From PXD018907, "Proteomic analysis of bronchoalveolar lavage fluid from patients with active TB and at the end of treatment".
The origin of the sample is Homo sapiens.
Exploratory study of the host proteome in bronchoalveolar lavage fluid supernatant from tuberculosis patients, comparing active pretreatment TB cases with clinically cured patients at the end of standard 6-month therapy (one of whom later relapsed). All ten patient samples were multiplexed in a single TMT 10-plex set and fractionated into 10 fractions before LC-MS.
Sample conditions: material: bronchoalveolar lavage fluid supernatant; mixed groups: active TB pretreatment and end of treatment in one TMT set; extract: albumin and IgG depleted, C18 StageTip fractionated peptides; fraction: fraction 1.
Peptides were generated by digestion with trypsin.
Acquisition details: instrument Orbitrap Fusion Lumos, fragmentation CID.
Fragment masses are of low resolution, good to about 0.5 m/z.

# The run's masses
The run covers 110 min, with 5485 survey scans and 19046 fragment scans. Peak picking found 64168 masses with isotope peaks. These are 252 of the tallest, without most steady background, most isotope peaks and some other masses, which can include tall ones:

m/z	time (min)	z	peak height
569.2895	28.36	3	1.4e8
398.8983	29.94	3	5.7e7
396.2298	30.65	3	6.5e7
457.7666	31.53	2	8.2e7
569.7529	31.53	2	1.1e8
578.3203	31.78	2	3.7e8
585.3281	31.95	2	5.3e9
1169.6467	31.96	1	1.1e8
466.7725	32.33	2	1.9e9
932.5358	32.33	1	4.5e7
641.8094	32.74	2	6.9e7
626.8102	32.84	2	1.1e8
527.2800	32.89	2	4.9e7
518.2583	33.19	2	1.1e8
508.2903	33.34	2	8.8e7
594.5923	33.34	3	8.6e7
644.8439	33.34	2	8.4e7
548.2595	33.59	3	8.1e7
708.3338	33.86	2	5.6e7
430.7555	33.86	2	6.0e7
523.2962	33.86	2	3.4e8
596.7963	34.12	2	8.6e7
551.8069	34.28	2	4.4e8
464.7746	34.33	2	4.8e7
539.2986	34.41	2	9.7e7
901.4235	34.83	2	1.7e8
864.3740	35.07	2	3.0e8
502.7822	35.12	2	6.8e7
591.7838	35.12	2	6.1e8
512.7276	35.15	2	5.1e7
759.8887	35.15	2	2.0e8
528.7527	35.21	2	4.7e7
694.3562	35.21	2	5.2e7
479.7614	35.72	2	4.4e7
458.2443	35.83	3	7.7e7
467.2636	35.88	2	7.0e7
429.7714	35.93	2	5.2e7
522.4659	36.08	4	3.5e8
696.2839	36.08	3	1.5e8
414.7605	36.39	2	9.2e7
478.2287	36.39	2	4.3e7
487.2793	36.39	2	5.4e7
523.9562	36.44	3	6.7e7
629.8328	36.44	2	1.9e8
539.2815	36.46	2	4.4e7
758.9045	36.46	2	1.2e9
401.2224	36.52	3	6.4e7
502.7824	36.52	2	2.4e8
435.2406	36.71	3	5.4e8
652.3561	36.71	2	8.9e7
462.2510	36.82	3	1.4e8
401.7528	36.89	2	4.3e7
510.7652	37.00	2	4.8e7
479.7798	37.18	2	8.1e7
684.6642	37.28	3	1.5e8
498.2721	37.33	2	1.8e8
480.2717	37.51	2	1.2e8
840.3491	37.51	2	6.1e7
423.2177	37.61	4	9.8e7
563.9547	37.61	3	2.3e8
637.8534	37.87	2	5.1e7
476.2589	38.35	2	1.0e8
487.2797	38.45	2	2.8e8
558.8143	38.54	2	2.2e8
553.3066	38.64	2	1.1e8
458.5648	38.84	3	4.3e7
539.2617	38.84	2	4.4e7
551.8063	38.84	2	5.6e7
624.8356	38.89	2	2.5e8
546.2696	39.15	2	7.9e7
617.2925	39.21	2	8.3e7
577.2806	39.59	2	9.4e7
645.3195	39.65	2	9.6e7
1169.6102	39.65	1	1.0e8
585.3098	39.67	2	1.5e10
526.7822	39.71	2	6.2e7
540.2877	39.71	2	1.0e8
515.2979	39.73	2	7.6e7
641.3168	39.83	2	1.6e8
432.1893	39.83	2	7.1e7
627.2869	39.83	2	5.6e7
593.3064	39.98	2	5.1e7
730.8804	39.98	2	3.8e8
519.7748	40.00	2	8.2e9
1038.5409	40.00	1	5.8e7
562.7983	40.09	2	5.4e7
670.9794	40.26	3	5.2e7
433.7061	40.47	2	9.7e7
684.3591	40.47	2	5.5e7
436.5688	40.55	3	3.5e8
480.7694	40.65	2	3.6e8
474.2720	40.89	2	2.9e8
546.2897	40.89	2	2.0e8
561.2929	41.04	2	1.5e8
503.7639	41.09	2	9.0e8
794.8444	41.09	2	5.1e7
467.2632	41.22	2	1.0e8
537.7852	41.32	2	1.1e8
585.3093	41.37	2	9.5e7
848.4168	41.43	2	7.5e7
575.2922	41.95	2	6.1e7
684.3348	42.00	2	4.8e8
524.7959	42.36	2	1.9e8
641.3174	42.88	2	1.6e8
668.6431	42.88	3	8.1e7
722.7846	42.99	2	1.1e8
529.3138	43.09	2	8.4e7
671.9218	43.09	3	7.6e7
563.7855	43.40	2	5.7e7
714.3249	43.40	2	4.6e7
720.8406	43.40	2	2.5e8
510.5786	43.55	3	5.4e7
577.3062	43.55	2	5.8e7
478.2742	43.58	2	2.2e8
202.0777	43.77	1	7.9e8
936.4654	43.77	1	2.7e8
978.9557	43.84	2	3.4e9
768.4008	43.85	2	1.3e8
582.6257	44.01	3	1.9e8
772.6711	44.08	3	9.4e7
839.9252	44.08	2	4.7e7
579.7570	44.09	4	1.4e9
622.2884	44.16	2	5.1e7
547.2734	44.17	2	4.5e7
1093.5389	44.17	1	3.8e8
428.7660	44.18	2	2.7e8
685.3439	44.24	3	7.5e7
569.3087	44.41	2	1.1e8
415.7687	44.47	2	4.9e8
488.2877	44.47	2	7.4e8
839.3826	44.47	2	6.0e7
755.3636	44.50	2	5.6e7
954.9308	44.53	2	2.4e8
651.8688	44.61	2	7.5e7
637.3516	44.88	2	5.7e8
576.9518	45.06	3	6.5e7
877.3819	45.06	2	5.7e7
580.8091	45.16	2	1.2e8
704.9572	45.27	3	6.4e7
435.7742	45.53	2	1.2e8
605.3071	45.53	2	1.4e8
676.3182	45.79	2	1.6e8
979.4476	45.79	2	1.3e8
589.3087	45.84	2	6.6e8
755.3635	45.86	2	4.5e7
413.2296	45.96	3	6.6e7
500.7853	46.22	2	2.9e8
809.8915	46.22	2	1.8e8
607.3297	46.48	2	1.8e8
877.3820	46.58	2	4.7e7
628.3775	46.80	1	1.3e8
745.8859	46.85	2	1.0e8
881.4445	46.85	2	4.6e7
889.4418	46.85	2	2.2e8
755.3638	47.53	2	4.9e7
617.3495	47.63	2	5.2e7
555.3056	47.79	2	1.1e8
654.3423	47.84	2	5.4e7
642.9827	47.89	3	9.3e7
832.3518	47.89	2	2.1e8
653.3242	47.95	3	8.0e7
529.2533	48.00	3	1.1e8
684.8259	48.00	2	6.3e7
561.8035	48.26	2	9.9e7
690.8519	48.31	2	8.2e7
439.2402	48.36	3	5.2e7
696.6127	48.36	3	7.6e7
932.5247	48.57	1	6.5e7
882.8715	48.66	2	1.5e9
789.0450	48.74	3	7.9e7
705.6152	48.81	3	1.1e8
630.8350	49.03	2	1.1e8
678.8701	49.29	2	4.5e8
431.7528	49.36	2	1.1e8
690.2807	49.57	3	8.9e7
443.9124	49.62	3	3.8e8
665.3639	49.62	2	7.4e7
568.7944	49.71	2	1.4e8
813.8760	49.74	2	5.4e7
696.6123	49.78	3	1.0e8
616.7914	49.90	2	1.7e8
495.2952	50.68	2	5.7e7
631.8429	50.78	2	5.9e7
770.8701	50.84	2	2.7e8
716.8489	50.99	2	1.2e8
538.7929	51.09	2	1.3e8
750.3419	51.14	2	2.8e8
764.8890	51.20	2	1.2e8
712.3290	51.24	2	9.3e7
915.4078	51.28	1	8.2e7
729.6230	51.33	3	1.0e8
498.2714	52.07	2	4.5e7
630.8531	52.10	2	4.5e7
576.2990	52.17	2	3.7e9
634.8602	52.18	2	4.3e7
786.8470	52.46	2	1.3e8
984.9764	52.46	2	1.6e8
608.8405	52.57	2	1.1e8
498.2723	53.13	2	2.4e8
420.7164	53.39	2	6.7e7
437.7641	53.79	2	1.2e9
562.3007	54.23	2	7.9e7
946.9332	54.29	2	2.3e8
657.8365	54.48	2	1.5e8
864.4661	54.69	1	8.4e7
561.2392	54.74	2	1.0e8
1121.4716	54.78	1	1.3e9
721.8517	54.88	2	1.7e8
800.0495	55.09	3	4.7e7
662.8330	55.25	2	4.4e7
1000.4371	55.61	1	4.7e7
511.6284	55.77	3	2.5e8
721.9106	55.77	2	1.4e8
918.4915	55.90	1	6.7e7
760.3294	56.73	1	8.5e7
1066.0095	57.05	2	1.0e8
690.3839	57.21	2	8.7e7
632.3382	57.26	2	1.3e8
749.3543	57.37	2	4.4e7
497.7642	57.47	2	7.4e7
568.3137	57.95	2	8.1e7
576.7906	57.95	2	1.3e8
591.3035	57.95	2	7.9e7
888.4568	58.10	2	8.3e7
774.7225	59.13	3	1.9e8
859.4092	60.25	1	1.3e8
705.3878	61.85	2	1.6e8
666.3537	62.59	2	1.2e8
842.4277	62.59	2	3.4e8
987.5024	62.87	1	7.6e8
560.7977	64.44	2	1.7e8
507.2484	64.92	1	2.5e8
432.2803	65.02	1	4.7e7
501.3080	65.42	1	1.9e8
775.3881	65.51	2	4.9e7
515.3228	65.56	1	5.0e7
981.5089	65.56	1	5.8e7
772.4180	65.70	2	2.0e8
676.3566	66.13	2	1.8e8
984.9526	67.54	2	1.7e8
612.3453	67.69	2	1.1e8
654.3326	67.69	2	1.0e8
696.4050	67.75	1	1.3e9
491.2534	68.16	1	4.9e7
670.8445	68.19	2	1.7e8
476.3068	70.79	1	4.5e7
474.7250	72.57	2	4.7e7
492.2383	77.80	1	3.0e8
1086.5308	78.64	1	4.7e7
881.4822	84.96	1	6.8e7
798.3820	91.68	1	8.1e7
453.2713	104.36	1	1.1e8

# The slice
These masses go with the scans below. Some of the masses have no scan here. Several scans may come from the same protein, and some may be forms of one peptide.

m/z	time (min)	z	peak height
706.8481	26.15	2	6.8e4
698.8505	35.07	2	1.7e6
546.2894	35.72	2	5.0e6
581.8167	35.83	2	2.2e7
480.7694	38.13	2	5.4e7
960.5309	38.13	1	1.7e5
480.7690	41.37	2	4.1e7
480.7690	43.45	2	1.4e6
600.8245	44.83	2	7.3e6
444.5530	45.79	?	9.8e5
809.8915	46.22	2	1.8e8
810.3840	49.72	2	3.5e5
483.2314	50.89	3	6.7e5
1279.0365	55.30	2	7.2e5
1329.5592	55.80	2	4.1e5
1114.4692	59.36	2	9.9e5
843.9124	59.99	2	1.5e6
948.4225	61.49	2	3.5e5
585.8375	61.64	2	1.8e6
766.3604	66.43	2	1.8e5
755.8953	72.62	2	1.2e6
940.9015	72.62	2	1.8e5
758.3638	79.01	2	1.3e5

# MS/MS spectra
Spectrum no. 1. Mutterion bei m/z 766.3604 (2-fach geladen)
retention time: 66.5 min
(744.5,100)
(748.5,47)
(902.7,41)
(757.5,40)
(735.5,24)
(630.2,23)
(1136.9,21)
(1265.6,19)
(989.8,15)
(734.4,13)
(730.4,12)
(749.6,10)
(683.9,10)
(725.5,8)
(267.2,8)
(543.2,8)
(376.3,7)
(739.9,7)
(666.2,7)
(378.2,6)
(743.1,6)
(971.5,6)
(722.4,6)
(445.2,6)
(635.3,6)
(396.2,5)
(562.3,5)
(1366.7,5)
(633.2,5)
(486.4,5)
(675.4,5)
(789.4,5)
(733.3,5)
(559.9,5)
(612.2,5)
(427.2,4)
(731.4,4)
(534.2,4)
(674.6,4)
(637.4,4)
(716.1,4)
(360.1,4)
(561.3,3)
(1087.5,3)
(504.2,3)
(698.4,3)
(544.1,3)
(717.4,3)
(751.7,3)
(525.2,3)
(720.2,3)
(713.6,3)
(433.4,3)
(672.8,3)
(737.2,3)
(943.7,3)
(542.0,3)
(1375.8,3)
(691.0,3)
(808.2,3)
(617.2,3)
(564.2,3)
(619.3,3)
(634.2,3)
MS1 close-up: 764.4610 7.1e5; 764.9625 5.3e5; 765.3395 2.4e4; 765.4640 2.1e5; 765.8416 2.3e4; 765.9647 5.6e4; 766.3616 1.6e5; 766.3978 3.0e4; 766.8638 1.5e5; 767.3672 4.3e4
Possible sequences:
1. [TMT6plex]-TSQENISFETM[Oxidation]	0.99
From: Acid ceramidase (ASAH1, Q13510)
Identified fragments: b(6) 902.7 | precursor-H2O++ 757.5 | y(5) 630.2 | b(8) 1136.9 | b(9) 1265.6 | b(7) 989.8 | y(2) 267.2 | y(4) 543.2 | y(3)-H2O 378.2 | b(7)-H2O 971.5 | y(3) 396.2 | b(10) 1366.7 | b(4) 675.4 | b(5) 789.4 | y(5)-H2O 612.2 | y(4) isotope 544.1 | y(4)-H2O 525.2

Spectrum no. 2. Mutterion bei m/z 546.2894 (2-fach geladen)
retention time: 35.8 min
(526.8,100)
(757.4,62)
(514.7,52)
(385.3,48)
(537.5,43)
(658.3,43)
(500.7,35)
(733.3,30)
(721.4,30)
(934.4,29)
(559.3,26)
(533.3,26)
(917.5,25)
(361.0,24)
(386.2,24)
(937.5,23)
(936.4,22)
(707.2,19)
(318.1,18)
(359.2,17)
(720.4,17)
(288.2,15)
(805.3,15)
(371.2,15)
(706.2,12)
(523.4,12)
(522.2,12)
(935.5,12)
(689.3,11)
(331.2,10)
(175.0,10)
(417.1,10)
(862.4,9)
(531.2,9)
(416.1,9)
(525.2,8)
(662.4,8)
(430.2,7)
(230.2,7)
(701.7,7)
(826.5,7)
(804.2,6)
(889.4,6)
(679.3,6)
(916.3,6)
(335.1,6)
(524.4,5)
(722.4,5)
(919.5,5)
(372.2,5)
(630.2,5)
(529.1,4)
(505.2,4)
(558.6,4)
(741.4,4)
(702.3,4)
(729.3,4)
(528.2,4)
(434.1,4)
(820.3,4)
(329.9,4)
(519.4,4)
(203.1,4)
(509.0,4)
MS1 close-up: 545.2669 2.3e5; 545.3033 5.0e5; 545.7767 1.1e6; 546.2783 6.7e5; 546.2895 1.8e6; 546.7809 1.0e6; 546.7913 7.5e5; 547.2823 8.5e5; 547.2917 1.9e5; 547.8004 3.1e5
Possible sequences:
1. [TMT6plex]-EAEVVC[Carbamidomethyl]R	0.99
From: Scavenger receptor cysteine-rich domain-containing protein DMBT1 (DMBT1, Q9UGM3)
Identified fragments: b(5) 757.4 | precursor-H2O++ 537.5 | b(4) 658.3 | y(6) 733.3 | b(3) 559.3 | y(4) 533.3 | b(6) 917.5 | y(2)-NH3 318.1 | b(1) 359.2 | a(1) 331.2 | y(1) 175.0 | y(3)-NH3 417.1 | a(3) 531.2 | y(5) 662.4 | b(2) 430.2 | a(6) 889.4 | y(2) 335.1 | y(3) 434.1

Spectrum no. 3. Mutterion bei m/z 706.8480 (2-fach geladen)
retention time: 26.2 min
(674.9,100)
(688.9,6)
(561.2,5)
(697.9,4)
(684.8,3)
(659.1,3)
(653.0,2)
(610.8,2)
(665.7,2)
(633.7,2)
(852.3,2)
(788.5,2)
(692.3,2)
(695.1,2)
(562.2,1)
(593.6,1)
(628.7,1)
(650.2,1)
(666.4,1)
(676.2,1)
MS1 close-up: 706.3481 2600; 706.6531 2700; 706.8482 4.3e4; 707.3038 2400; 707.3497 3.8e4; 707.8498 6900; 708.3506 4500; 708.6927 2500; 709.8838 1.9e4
Possible sequences:
1. [TMT6plex]-TAM[Oxidation]SSETPTSR	0.60
From: Lactoperoxidase (LPO, P22079), if the peptide is right
Identified fragments: y(5) 561.2 | precursor-H2O++ 697.9 | b(6) 852.3 | y(5) isotope 562.2

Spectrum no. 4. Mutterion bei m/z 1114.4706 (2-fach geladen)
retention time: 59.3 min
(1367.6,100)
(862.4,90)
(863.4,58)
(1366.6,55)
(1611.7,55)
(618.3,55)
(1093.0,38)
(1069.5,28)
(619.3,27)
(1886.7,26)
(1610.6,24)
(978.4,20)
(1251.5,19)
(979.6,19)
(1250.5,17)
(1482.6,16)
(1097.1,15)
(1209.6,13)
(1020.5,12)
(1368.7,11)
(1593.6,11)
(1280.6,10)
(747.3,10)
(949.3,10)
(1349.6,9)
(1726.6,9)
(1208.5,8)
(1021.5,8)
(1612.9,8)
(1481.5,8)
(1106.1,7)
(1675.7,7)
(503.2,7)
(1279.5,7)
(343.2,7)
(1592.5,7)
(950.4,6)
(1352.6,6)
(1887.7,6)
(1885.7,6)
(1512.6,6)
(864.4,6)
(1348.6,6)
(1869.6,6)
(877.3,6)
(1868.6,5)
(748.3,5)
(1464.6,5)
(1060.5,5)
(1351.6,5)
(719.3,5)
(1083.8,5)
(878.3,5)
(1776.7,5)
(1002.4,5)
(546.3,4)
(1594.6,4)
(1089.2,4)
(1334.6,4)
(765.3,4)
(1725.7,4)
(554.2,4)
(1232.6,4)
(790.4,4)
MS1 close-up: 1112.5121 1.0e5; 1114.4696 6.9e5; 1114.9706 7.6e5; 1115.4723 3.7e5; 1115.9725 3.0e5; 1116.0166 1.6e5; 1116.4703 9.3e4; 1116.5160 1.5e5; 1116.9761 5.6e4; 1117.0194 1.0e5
Possible sequences:
1. [TMT6plex]-IC[Carbamidomethyl]DEDSATETC[Carbamidomethyl]YTYDR	0.99
From: Immunoglobulin J chain (JCHAIN, P01591)
Identified fragments: b(5) 862.4 | b(5) isotope 863.4 | y(11) 1366.6 | b(3) 618.3 | b(3) isotope 619.3 | y(13) 1610.6 | y(7) 978.4 | b(9) 1250.5 | b(7) 1020.5 | y(13)-NH3 1593.6 | b(4) 747.3 | b(6) 949.3 | y(11)-NH3 1349.6 | y(9) 1208.5 | b(7) isotope 1021.5 | y(12) 1481.5 | b(2) 503.2 | y(10) 1279.5 | b(1) 343.2 | y(13)-H2O 1592.5 | b(6) isotope 950.4 | y(15) 1885.7 | y(11)-H2O 1348.6 | y(15)-NH3 isotope 1869.6 | y(6) 877.3 | y(15)-NH3 1868.6 | b(4) isotope 748.3 | y(12)-NH3 1464.6 | b(10) 1351.6 | a(4) 719.3 | b(7)-H2O 1002.4 | y(13)-NH3 isotope 1594.6 | b(10)-NH3 1334.6 | y(14) 1725.7 | b(9)-H2O 1232.6

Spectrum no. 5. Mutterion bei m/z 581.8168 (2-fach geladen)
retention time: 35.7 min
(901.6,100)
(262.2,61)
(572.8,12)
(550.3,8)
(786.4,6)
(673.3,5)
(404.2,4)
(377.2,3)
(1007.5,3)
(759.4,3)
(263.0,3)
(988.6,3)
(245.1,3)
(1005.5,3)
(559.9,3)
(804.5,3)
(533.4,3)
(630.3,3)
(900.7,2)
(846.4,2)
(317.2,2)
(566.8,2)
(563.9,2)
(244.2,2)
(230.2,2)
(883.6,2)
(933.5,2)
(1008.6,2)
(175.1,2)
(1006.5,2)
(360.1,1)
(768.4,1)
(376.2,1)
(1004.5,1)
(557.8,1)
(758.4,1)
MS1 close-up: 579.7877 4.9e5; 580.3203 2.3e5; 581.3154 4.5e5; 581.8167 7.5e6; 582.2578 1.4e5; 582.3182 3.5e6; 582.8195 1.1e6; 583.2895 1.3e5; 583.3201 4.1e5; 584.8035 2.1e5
Possible sequences:
1. [TMT6plex]-SSEPSLASR	0.98
From: Lactoperoxidase (LPO, P22079)
Identified fragments: b(7) 901.6 | y(2) 262.2 | precursor-H2O++ 572.8 | b(2) 404.2 | y(7) 759.4 | b(8) 988.6 | y(2)-NH3 245.1 | y(8) 846.4 | b(1) 317.2 | y(1) 175.1 | a(2) 376.2

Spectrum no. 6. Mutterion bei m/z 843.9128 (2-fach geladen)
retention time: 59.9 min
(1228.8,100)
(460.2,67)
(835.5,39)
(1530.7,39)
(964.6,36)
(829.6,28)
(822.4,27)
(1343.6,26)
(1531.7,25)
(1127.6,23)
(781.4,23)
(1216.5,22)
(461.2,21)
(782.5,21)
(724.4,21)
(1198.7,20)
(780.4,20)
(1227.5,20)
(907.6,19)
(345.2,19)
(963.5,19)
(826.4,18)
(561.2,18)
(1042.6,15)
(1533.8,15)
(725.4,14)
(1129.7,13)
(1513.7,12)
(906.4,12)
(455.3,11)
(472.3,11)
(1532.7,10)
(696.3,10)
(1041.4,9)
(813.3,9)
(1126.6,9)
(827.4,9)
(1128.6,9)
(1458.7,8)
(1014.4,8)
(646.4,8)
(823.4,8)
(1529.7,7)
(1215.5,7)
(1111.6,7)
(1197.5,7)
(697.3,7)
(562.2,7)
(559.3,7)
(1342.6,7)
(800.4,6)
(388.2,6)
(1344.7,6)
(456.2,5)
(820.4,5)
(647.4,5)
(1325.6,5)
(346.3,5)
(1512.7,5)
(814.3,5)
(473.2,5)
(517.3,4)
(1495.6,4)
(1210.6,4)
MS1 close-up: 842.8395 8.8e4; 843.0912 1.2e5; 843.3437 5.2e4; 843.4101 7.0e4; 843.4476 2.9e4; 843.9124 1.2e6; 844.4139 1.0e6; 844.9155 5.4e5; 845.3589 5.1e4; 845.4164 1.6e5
Possible sequences:
1. [TMT6plex]-DDTYGPYSSPSLR	0.99
From: Scavenger receptor cysteine-rich domain-containing protein DMBT1 (DMBT1, Q9UGM3)
Identified fragments: b(2) 460.2 | b(5) 781.4 | b(2) isotope 461.2 | b(4) 724.4 | y(11) 1227.5 | b(1) 345.2 | y(9) 963.5 | b(3) 561.2 | y(8) 906.4 | y(4)-NH3 455.3 | y(4) 472.3 | a(4) 696.3 | b(7) 1041.4 | y(10) 1126.6 | y(6) 646.4 | b(9) 1215.5 | b(9)-H2O 1197.5 | b(3) isotope 562.2 | y(5) 559.3 | y(12) 1342.6 | y(12)-NH3 1325.6 | b(12) 1512.7 | y(4) isotope 473.2 | b(12)-NH3 1495.6 | y(11)-NH3 1210.6

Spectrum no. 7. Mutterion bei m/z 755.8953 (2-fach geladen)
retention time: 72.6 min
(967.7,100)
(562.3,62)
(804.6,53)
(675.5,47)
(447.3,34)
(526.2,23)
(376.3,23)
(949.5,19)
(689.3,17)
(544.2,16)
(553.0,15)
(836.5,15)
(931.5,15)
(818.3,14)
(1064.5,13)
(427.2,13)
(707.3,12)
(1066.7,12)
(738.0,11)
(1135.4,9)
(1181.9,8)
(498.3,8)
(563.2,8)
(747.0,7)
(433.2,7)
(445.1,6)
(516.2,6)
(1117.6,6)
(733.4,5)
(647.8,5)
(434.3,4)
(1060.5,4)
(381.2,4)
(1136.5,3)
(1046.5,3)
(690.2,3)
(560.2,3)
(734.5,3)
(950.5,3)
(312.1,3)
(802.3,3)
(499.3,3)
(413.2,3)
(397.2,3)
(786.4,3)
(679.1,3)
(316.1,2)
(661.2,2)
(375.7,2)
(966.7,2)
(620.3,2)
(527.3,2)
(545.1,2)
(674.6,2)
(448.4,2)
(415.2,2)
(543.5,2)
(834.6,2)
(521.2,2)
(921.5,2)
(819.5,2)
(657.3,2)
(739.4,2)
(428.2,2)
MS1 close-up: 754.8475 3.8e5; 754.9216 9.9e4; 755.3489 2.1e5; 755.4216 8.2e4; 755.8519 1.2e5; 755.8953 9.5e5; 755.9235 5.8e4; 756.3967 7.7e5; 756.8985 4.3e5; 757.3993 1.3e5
Possible sequences:
1. ESLDVYELDAK[TMT6plex]	0.99
From: Acid ceramidase (ASAH1, Q13510)
Identified fragments: y(6) 967.7 | y(3) 562.3 | y(5) 804.6 | y(4) 675.5 | y(2) 447.3 | b(5)-H2O 526.2 | y(1) 376.3 | b(8) 949.5 | b(6)-H2O 689.3 | b(5) 544.2 | b(7) 836.5 | b(8)-H2O 931.5 | b(7)-H2O 818.3 | b(9) 1064.5 | b(4)-H2O 427.2 | b(6) 707.3 | y(7) 1066.7 | b(10) 1135.4 | y(3) isotope 563.2 | precursor-H2O++ 747.0 | b(4) 445.1 | b(10)-H2O 1117.6 | b(10) isotope 1136.5 | b(9)-H2O 1046.5 | b(6)-H2O isotope 690.2 | b(3)-H2O 312.1 | y(5)-H2O 786.4 | b(5)-H2O isotope 527.3 | b(5) isotope 545.1 | y(2) isotope 448.4 | b(7)-H2O isotope 819.5 | b(4)-H2O isotope 428.2

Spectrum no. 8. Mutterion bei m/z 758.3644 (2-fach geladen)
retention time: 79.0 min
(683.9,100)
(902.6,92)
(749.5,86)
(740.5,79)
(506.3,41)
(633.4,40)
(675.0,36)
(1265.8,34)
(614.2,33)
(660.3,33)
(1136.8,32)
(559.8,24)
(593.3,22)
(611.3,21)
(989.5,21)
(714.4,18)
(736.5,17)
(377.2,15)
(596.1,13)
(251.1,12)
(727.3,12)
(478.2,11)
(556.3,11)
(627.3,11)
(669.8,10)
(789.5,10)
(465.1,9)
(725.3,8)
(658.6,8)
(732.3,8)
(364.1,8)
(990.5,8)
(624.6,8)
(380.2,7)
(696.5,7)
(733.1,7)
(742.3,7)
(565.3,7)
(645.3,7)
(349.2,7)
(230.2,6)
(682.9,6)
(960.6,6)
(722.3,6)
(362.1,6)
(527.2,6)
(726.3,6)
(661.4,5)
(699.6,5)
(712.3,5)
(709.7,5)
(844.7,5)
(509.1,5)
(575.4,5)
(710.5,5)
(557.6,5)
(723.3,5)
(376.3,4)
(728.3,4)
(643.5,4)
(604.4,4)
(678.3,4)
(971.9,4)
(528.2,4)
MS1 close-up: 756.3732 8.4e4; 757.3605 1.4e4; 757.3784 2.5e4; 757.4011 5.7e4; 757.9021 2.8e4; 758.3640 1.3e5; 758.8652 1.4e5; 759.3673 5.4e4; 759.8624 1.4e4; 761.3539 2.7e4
Against scan 1, this peptide measures about 15.99 Da lighter. The peaks in common include that scan's b(5), b(6), b(7), b(8) and b(9). Moved by the same mass: that scan's y(2) to 251.1, y(3) to 380.2, y(4) to 527.2, y(5) to 614.2.
Possible sequences:
1. [TMT6plex]-TSQENISFETM	0.99
From: Acid ceramidase (ASAH1, Q13510)
Identified fragments: b(6) 902.6 | precursor-H2O++ 749.5 | b(9) 1265.8 | y(5) 614.2 | b(8) 1136.8 | b(7) 989.5 | y(5)-H2O 596.1 | y(2) 251.1 | y(6) 727.3 | b(5) 789.5 | b(4)-NH3 658.6 | b(7) isotope 990.5 | y(3) 380.2 | y(3)-H2O 362.1 | y(4) 527.2 | y(4)-H2O 509.1 | y(6) isotope 728.3

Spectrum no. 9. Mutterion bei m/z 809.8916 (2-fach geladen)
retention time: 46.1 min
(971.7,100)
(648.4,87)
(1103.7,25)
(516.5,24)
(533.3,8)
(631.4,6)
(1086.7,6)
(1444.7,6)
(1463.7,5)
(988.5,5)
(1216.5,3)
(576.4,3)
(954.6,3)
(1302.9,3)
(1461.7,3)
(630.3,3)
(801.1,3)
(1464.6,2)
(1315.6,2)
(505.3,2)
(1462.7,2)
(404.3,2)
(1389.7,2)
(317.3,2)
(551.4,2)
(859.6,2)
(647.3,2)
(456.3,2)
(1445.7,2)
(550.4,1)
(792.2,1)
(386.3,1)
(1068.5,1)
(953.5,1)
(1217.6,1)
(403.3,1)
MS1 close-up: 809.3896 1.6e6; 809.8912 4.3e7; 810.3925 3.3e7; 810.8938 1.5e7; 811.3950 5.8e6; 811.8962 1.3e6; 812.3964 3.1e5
Possible sequences:
1. [TMT6plex]-SSEDPNEDIVER	0.99
From: Immunoglobulin J chain (JCHAIN, P01591)
Identified fragments: y(8) 971.7 | b(4) 648.4 | b(8) 1103.7 | y(4) 516.5 | b(3) 533.3 | y(5) 631.4 | b(11) 1444.7 | b(7) 988.5 | b(9) 1216.5 | y(8)-NH3 954.6 | y(11) 1302.9 | b(4)-H2O 630.3 | precursor-H2O++ 801.1 | b(10) 1315.6 | a(3) 505.3 | b(2) 404.3 | b(1) 317.3 | b(6) 859.6 | b(11) isotope 1445.7 | b(9) isotope 1217.6 | y(3) 403.3

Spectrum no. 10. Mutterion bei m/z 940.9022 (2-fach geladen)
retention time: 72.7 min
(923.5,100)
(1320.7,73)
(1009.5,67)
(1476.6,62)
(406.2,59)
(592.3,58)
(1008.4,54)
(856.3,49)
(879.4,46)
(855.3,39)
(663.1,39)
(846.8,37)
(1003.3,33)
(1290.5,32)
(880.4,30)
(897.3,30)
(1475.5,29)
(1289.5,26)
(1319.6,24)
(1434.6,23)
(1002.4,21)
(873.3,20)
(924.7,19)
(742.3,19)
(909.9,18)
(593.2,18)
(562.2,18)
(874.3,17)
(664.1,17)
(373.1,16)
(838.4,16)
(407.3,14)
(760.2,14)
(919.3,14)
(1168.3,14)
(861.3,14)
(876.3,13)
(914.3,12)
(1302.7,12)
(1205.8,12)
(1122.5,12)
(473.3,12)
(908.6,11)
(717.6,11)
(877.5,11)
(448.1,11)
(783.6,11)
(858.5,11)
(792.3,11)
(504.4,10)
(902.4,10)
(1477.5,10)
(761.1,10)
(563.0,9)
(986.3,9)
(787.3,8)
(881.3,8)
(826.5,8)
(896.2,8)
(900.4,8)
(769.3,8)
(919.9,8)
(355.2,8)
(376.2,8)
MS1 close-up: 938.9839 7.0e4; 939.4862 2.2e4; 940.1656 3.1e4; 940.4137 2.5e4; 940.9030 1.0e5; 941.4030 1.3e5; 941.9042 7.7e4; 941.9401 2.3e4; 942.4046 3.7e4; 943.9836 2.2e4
Possible sequences:
1. [Acetyl]-M[Oxidation]EENPTLESEAWGSSR	0.99
From: Voltage-gated chloride channel TMC4 (TMC4, Q7Z404)
Identified fragments: y(4) 406.2 | y(5) 592.3 | y(9) 1008.4 | b(7)-NH3 856.3 | y(8) 879.4 | b(7)-H2O 855.3 | y(6) 663.1 | y(15)++ 846.8 | y(8) isotope 880.4 | b(12) 1475.5 | b(11) 1289.5 | y(12) 1319.6 | b(8) 1002.4 | b(7) 873.3 | b(6)-H2O 742.3 | y(5) isotope 593.2 | b(4) 562.2 | y(6) isotope 664.1 | y(4) isotope 407.3 | b(6) 760.2 | y(8)-H2O 861.3 | b(3) 448.1 | y(7) 792.3

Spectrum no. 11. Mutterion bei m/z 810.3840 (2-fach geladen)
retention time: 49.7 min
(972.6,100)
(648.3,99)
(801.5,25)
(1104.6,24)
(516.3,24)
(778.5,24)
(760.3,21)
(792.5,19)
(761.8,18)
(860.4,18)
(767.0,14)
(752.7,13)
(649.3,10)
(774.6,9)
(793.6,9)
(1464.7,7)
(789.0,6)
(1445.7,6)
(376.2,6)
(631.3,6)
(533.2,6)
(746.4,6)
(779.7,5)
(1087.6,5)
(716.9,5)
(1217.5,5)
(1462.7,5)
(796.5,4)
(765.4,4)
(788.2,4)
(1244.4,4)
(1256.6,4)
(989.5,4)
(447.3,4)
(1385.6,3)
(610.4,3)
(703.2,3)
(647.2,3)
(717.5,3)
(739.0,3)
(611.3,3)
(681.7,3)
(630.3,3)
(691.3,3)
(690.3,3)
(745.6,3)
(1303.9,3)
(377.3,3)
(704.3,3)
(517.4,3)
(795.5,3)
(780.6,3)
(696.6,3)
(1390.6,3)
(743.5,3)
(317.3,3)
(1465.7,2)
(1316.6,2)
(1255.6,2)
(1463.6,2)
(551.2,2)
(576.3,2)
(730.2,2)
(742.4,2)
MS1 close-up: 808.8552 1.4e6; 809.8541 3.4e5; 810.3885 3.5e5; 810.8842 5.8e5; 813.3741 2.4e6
Relative to scan 9, the neutral mass is about 0.98 Da heavier. Shared peaks include scan 9's b(1), b(3), b(4) and y(4).
Possible sequences:
1. [TMT6plex]-SSEDPN[Deamidated]EDIVER	0.99
From: Immunoglobulin J chain (JCHAIN, P01591)
Identified fragments: y(8) 972.6 | b(4) 648.3 | precursor-H2O++ 801.5 | b(8) 1104.6 | y(4) 516.3 | y(6) 760.3 | b(6) 860.4 | b(4) isotope 649.3 | b(11) 1445.7 | a(2) 376.2 | b(3) 533.2 | b(9) 1217.5 | b(7) 989.5 | b(4)-H2O 630.3 | y(4) isotope 517.4 | y(6)-NH3 743.5 | b(1) 317.3 | b(10) 1316.6 | y(6)-H2O 742.4

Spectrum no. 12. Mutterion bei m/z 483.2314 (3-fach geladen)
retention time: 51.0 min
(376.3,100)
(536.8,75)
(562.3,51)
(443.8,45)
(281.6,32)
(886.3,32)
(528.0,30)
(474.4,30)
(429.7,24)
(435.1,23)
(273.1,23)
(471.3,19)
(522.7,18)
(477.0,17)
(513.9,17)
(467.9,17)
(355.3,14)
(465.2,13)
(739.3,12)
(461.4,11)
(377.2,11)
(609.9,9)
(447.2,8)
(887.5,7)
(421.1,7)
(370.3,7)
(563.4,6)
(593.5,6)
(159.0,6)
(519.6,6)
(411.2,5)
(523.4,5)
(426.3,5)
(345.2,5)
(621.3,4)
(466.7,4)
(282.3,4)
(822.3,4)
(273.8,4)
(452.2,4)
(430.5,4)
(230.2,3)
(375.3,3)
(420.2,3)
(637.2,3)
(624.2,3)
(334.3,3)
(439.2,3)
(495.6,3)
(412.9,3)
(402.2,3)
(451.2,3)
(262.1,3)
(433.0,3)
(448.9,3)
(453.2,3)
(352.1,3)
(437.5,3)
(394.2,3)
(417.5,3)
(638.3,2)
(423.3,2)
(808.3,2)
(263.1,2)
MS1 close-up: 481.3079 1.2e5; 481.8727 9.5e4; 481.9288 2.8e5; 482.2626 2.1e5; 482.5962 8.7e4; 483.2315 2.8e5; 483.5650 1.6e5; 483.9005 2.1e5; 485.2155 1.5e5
Possible sequences:
1. NDHQEDFWK[TMT6plex]	0.98
From: Aminopeptidase B (RNPEP, Q9H4A4)
Identified fragments: y(1) 376.3 | b(8)++ 536.8 | y(2) 562.3 | b(7)++ 443.8 | y(2)++ 281.6 | b(7) 886.3 | b(8)-H2O++ 528.0 | b(7)-H2O++ or b(7)-NH3++ 435.1 | y(3)++ 355.3 | b(6) 739.3 | y(1) isotope 377.2 | y(7)++ 609.9 | b(7) isotope 887.5 | b(6)++ 370.3 | y(2) isotope 563.4 | immonium W 159.0 | b(2) 230.2 | b(5) 624.2 | y(4)++ 412.9

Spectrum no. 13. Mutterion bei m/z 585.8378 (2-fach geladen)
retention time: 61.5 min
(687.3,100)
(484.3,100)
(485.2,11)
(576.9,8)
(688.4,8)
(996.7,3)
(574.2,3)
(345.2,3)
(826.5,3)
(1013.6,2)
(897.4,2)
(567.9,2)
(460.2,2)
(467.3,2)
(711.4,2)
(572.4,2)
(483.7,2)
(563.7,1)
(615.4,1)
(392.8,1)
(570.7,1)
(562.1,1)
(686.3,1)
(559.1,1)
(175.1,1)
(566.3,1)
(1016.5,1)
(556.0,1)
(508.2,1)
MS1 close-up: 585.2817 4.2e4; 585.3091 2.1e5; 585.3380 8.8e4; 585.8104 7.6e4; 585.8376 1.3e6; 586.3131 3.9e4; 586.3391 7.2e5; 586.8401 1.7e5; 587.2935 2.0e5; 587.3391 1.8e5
Possible sequences:
1. [TMT6plex]-DGGIDPLVR	0.99
From: Lactoperoxidase (LPO, P22079)
Identified fragments: b(5) 687.3 | y(4) 484.3 | y(4) isotope 485.2 | precursor-H2O++ 576.9 | b(5) isotope 688.4 | b(8) 996.7 | b(1) 345.2 | y(8) 826.5 | b(7) 897.4 | b(4) 572.4 | y(1) 175.1

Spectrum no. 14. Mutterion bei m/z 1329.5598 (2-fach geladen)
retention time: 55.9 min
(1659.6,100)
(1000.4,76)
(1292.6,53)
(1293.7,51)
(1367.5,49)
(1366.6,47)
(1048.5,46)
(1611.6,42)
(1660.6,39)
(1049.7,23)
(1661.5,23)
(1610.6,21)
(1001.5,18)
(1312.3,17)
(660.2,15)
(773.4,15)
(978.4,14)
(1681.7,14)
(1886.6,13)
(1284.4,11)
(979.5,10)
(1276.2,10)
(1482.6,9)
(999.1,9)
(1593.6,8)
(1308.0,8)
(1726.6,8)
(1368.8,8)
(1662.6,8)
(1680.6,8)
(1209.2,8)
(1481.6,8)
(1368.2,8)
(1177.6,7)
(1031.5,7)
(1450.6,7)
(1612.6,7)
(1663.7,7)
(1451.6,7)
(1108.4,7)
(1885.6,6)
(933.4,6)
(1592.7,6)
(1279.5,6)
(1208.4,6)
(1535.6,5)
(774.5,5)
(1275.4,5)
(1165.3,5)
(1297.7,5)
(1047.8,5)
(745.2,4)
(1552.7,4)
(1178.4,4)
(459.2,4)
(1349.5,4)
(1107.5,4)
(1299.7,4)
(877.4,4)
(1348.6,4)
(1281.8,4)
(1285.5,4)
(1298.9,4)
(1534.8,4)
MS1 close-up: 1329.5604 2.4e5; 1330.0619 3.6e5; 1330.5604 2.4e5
Compared with scan 4, this peptide measures about 430.18 Da heavier. Recurring here: that scan's y(6), y(7), y(9), y(10), y(11), y(12), y(13) and y(15). Moved by the same mass: that scan's b(1) to 773.4 (b(5) here), b(2) to 933.4 (b(6) here), b(3) to 1048.5 (b(7) here), b(4) to 1177.6 (b(8) here), b(5) to 1292.6 (b(9) here).
Possible sequences:
1. [TMT6plex]-TQSNIC[Carbamidomethyl]DEDSATETC[Carbamidomethyl]YTYDR	0.99
From: Immunoglobulin J chain (JCHAIN, P01591)
Identified fragments: b(9) 1292.6 | b(9) isotope 1293.7 | y(11) isotope 1367.5 | y(11) 1366.6 | b(7) 1048.5 | b(7) isotope 1049.7 | y(13) 1610.6 | b(4) 660.2 | b(5) 773.4 | y(7) 978.4 | y(7) isotope 979.5 | y(13)-NH3 1593.6 | b(13) 1680.6 | y(12) 1481.6 | b(8) 1177.6 | b(7)-NH3 1031.5 | b(11) 1450.6 | b(11) isotope 1451.6 | y(15) 1885.6 | b(6) 933.4 | y(13)-H2O 1592.7 | y(10) 1279.5 | y(9) 1208.4 | b(5) isotope 774.5 | b(9)-NH3 1275.4 | b(8) isotope 1178.4 | b(2) 459.2 | y(11)-NH3 1349.5 | y(8) 1107.5 | y(6) 877.4 | y(11)-H2O 1348.6 | b(12)-NH3 1534.8

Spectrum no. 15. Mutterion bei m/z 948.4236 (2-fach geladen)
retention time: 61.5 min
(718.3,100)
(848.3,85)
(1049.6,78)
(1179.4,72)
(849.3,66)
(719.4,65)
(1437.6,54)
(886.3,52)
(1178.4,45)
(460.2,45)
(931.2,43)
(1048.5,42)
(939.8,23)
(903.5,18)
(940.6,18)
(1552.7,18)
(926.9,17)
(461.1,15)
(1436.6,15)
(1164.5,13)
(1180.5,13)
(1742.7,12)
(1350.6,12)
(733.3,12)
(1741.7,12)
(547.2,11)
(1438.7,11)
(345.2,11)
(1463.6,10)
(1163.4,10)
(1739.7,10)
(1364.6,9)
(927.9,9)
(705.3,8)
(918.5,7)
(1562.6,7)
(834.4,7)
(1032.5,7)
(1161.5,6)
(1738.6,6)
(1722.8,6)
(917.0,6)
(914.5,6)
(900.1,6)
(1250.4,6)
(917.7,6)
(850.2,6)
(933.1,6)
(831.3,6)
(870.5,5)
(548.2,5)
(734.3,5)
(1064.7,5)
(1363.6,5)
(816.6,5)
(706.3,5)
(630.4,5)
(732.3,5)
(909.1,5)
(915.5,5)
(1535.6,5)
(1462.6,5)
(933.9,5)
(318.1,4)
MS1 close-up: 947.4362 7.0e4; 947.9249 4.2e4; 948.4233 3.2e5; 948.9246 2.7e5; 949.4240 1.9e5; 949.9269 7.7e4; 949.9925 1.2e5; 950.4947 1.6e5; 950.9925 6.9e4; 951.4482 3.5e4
Possible sequences:
1. [TMT6plex]-DDSWDTNDANVVC[Carbamidomethyl]R	0.99
From: Scavenger receptor cysteine-rich domain-containing protein DMBT1 (DMBT1, Q9UGM3)
Identified fragments: y(6) 718.3 | b(5) 848.3 | b(8) 1178.4 | b(2) 460.2 | y(9) 1048.5 | b(2) isotope 461.1 | y(12) 1436.6 | b(4) 733.3 | b(3) 547.2 | b(1) 345.2 | y(10) 1163.4 | a(4) 705.3 | b(8)-NH3 1161.5 | b(5)-NH3 831.3 | b(3) isotope 548.2 | b(4) isotope 734.3 | b(10) 1363.6 | y(5)-NH3 630.4 | b(11) 1462.6 | y(2)-NH3 318.1

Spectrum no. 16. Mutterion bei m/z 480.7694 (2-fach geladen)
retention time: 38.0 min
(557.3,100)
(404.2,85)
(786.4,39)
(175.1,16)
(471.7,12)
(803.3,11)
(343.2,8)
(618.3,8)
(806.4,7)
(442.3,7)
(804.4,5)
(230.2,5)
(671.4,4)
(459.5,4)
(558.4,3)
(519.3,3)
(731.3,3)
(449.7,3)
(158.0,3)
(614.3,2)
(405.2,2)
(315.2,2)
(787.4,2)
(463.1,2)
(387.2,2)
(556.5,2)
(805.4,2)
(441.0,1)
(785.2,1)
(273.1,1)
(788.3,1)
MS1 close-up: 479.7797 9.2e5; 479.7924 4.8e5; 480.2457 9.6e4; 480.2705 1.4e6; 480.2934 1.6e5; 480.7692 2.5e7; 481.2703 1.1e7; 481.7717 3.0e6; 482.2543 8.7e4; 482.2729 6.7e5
Possible sequences:
1. [TMT6plex]-LVN[Deamidated]GGDR	0.99
From: Scavenger receptor cysteine-rich domain-containing protein DMBT1 (DMBT1, Q9UGM3)
Identified fragments: b(3) 557.3 | y(4) 404.2 | b(6) 786.4 | y(1) 175.1 | precursor-H2O++ 471.7 | b(1) 343.2 | y(6) 618.3 | b(2) 442.3 | b(5) 671.4 | b(3) isotope 558.4 | y(5) 519.3 | y(1)-NH3 158.0 | b(4) 614.3 | y(4) isotope 405.2 | a(1) 315.2 | b(6) isotope 787.4 | y(4)-NH3 387.2 | y(2)-NH3 273.1

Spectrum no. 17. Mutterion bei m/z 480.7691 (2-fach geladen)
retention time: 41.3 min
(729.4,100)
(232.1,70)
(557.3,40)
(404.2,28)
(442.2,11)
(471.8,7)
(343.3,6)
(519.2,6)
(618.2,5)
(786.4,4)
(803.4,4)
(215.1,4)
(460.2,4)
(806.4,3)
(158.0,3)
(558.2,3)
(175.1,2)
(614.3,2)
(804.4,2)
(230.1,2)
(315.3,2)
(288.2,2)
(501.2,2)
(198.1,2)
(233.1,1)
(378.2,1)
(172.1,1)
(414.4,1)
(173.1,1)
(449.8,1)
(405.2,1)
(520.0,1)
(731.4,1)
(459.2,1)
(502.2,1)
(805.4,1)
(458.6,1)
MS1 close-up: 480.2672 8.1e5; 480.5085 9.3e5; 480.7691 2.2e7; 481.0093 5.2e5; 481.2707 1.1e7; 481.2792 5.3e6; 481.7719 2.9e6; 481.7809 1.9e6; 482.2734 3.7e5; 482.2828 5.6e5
Possible sequences:
1. [TMT6plex]-LVN[Deamidated]GDGR	0.99
From: Scavenger receptor cysteine-rich domain-containing protein DMBT1 (DMBT1, Q9UGM3)
Identified fragments: b(5) 729.4 | y(2) 232.1 | b(3) 557.3 | y(4) 404.2 | b(2) 442.2 | precursor-H2O++ 471.8 | b(1) 343.3 | y(5) 519.2 | y(6) 618.2 | b(6) 786.4 | y(2)-NH3 215.1 | y(1)-NH3 158.0 | b(3) isotope 558.2 | y(1) 175.1 | b(4) 614.3 | y(4) isotope 405.2 | y(5) isotope 520.0

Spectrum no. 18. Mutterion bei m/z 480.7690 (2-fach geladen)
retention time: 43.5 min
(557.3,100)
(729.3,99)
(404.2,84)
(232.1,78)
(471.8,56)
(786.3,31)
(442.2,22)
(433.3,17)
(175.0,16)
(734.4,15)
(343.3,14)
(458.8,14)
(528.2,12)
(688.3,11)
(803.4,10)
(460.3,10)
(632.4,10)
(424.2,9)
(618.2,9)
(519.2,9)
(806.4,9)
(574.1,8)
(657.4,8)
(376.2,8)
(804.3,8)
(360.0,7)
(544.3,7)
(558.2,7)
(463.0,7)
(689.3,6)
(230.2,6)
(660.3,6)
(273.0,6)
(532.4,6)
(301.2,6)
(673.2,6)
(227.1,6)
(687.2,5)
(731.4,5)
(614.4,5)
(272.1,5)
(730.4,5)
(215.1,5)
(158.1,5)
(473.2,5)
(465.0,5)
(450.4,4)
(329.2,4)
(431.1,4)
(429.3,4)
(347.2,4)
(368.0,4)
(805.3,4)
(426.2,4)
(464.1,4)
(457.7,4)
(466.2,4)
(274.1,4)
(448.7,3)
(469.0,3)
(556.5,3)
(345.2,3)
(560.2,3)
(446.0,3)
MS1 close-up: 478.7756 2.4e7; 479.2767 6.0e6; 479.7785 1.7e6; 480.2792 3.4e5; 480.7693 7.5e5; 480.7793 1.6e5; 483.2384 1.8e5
The same precursor as scan 17, but 2 min later. The peaks in common include that scan's b(4), b(5), b(6), y(1), y(2), y(4), y(5) and y(6).
Possible sequences:
1. [TMT6plex]-LVN[Deamidated]GDGR	0.99
From: Scavenger receptor cysteine-rich domain-containing protein DMBT1 (DMBT1, Q9UGM3)
Identified fragments: b(3) 557.3 | b(5) 729.3 | y(4) 404.2 | y(2) 232.1 | precursor-H2O++ 471.8 | b(6) 786.3 | b(2) 442.2 | y(1) 175.0 | b(1) 343.3 | b(2)-H2O 424.2 | y(6) 618.2 | y(5) 519.2 | b(3) isotope 558.2 | b(4) 614.4 | b(5) isotope 730.4 | y(2)-NH3 215.1 | y(1)-NH3 158.1 | y(3) 347.2

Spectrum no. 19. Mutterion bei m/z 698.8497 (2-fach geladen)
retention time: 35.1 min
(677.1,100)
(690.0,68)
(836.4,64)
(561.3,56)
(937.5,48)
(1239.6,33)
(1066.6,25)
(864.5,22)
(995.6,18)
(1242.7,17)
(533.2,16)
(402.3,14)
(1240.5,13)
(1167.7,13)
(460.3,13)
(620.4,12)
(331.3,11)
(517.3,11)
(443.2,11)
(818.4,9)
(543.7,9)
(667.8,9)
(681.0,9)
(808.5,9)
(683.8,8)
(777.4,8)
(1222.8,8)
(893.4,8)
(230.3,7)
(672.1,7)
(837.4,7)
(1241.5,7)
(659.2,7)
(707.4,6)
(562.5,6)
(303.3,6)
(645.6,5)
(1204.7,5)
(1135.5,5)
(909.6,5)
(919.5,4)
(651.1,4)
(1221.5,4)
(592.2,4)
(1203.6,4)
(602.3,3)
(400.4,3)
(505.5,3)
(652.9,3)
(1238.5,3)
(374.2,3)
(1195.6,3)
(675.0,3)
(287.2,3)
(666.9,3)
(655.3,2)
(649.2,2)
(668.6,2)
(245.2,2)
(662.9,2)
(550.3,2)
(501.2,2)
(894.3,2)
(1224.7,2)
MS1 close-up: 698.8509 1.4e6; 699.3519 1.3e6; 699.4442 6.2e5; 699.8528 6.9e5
Possible sequences:
1. [TMT6plex]-TAMSSETPTSR	0.99
From: Lactoperoxidase (LPO, P22079)
Identified fragments: precursor-H2O++ 690.0 | b(6) 836.4 | y(5) 561.3 | b(7) 937.5 | y(10) 1066.6 | y(8) 864.5 | y(9) 995.6 | b(3) 533.2 | b(2) 402.3 | y(4) 460.3 | b(4) 620.4 | b(1) 331.3 | y(4)-NH3 443.2 | b(6)-H2O 818.4 | a(6) 808.5 | y(7) 777.4 | b(6) isotope 837.4 | b(5) 707.4 | y(5) isotope 562.5 | a(1) 303.3 | b(10)-H2O 1204.7 | b(9) 1135.5 | b(7)-H2O 919.5 | b(4)-H2O 602.3 | a(2) 374.2 | y(2)-NH3 245.2

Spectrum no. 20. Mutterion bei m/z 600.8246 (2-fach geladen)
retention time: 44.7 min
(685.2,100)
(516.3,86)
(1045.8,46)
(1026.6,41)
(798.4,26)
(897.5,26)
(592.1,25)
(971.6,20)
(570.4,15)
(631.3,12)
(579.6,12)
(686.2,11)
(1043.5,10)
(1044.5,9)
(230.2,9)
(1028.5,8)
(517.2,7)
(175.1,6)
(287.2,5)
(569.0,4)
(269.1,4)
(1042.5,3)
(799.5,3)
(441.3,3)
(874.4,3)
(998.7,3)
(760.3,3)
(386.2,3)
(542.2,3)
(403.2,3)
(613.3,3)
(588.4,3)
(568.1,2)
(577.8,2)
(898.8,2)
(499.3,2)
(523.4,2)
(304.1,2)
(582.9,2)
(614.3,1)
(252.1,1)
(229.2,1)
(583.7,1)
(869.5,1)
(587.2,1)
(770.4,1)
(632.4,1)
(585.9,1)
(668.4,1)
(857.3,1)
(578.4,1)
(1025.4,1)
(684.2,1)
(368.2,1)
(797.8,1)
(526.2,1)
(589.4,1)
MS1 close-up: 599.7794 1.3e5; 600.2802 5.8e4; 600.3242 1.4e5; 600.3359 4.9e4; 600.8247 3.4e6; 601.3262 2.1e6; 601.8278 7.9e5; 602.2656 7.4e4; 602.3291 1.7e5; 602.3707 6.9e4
Compared with scan 9, this peptide measures about 418.13 Da lighter. Shared peaks include that scan's y(3), y(4) and y(5). Moved by the same mass: that scan's b(6) to 441.3 (b(2) here), b(7) to 570.4 (b(3) here), b(8) to 685.2 (b(4) here), b(9) to 798.4 (b(5) here), b(10) to 897.5 (b(6) here).
Possible sequences:
1. [TMT6plex]-PNEDIVER	0.99
From: Immunoglobulin J chain (JCHAIN, P01591)
Identified fragments: b(4) 685.2 | y(4) 516.3 | b(7) 1026.6 | b(5) 798.4 | b(6) 897.5 | precursor-H2O++ 592.1 | b(3) 570.4 | y(5) 631.3 | b(4) isotope 686.2 | y(4) isotope 517.2 | y(1) 175.1 | y(2)-NH3 287.2 | b(5) isotope 799.5 | b(2) 441.3 | y(7) 874.4 | y(6) 760.3 | y(3)-NH3 386.2 | a(3) 542.2 | y(3) 403.2 | y(5)-H2O 613.3 | y(2) 304.1 | y(5) isotope 632.4

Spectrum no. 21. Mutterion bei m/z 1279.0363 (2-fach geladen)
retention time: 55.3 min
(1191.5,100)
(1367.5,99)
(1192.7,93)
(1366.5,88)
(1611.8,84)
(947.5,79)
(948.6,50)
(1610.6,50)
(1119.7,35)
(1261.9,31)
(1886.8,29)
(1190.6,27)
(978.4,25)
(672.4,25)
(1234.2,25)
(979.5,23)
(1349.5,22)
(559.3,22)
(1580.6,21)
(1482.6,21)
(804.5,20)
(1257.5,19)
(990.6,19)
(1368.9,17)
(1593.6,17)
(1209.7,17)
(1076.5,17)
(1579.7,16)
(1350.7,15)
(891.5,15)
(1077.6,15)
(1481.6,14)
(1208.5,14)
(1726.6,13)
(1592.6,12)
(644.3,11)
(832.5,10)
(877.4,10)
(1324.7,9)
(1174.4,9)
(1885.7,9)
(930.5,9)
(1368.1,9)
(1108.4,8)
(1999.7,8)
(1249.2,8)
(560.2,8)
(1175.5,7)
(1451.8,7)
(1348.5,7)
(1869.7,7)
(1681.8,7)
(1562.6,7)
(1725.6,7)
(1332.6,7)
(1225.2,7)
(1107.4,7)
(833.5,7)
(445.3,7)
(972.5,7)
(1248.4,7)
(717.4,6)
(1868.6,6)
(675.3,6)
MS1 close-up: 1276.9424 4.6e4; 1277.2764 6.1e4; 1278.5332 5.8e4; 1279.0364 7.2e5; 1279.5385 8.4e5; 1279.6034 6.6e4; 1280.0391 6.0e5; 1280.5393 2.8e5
Compared with scan 14, this peptide measures about 101.05 Da lighter. Shared peaks include scan 14's y(6), y(7), y(8), y(9), y(11), y(12), y(13) and y(15). Shifted by that mass: scan 14's b(4) to 559.3 (b(3) here), b(5) to 672.4 (b(4) here), b(6) to 832.5 (b(5) here), b(7) to 947.5 (b(6) here), b(8) to 1076.5 (b(7) here).
Possible sequences:
1. [TMT6plex]-QSNIC[Carbamidomethyl]DEDSATETC[Carbamidomethyl]YTYDR	0.99
From: Immunoglobulin J chain (JCHAIN, P01591)
Identified fragments: b(8) 1191.5 | b(8) isotope 1192.7 | y(11) 1366.5 | b(6) 947.5 | b(6) isotope 948.6 | y(13) 1610.6 | y(7) 978.4 | b(4) 672.4 | b(10) or y(11)-NH3 1349.5 | b(3) 559.3 | a(5) 804.5 | y(13)-NH3 1593.6 | b(7) 1076.5 | b(12) 1579.7 | y(12) 1481.6 | y(9) 1208.5 | y(13)-H2O 1592.6 | a(4) 644.3 | b(5) 832.5 | y(6) 877.4 | b(8)-NH3 1174.4 | y(15) 1885.7 | b(6)-NH3 930.5 | b(3) isotope 560.2 | b(8)-NH3 isotope 1175.5 | y(11)-H2O 1348.5 | y(15)-NH3 isotope 1869.7 | b(12)-NH3 1562.6 | y(14) 1725.6 | b(10)-NH3 1332.6 | y(8) 1107.4 | b(5) isotope 833.5 | b(2) 445.3 | y(5) 717.4 | y(15)-NH3 1868.6

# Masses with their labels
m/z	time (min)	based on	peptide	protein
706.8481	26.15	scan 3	[TMT6plex]-TAM[Oxidation]SSETPTSR (uncertain)	LPO, if the peptide is right
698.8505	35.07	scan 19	[TMT6plex]-TAMSSETPTSR	LPO
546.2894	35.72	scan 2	[TMT6plex]-EAEVVC[Carbamidomethyl]R	DMBT1
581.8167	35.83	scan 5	[TMT6plex]-SSEPSLASR	LPO
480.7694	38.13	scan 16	[TMT6plex]-LVN[Deamidated]GGDR	DMBT1
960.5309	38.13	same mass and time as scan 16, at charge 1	[TMT6plex]-LVN[Deamidated]GGDR	DMBT1
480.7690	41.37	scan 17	[TMT6plex]-LVN[Deamidated]GDGR	DMBT1
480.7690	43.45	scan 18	[TMT6plex]-LVN[Deamidated]GDGR	DMBT1
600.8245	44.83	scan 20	[TMT6plex]-PNEDIVER	JCHAIN
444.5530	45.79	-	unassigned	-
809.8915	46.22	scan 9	[TMT6plex]-SSEDPNEDIVER	JCHAIN
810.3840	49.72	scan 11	[TMT6plex]-SSEDPN[Deamidated]EDIVER	JCHAIN
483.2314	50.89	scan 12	NDHQEDFWK[TMT6plex]	RNPEP
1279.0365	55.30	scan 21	[TMT6plex]-QSNIC[Carbamidomethyl]DEDSATETC[Carbamidomethyl]YTYDR	JCHAIN
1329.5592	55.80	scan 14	[TMT6plex]-TQSNIC[Carbamidomethyl]DEDSATETC[Carbamidomethyl]YTYDR	JCHAIN
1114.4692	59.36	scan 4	[TMT6plex]-IC[Carbamidomethyl]DEDSATETC[Carbamidomethyl]YTYDR	JCHAIN
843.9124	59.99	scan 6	[TMT6plex]-DDTYGPYSSPSLR	DMBT1
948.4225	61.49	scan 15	[TMT6plex]-DDSWDTNDANVVC[Carbamidomethyl]R	DMBT1
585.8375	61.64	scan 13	[TMT6plex]-DGGIDPLVR	LPO
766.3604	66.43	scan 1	[TMT6plex]-TSQENISFETM[Oxidation]	ASAH1
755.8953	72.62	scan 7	ESLDVYELDAK[TMT6plex]	ASAH1
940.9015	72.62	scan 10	[Acetyl]-M[Oxidation]EENPTLESEAWGSSR	TMC4
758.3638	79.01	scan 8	[TMT6plex]-TSQENISFETM	ASAH1

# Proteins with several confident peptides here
- Scans 1, 7 and 8: 2 peptides of Acid ceramidase (ASAH1, Q13510). These scans cover residues 300-310 and 344-354 of its 395 residues.
- Scans 2, 6, 15, 16, 17 and 18: 5 peptides of Scavenger receptor cysteine-rich domain-containing protein DMBT1 (DMBT1, Q9UGM3). These scans cover residues 104-110, 128-141, 236-242, 1919-1925 and 2326-2338 of its 2413 residues.
- Scans 4, 9, 11, 14, 20 and 21: 5 peptides of Immunoglobulin J chain (JCHAIN, P01591). These scans cover residues 47-58 and 109-128 of its 159 residues.
- Scans 5, 13 and 19: 3 peptides of Lactoperoxidase (LPO, P22079). These scans cover residues 58-68, 311-319 and 506-514 of its 712 residues. Scan 3 may belong here too.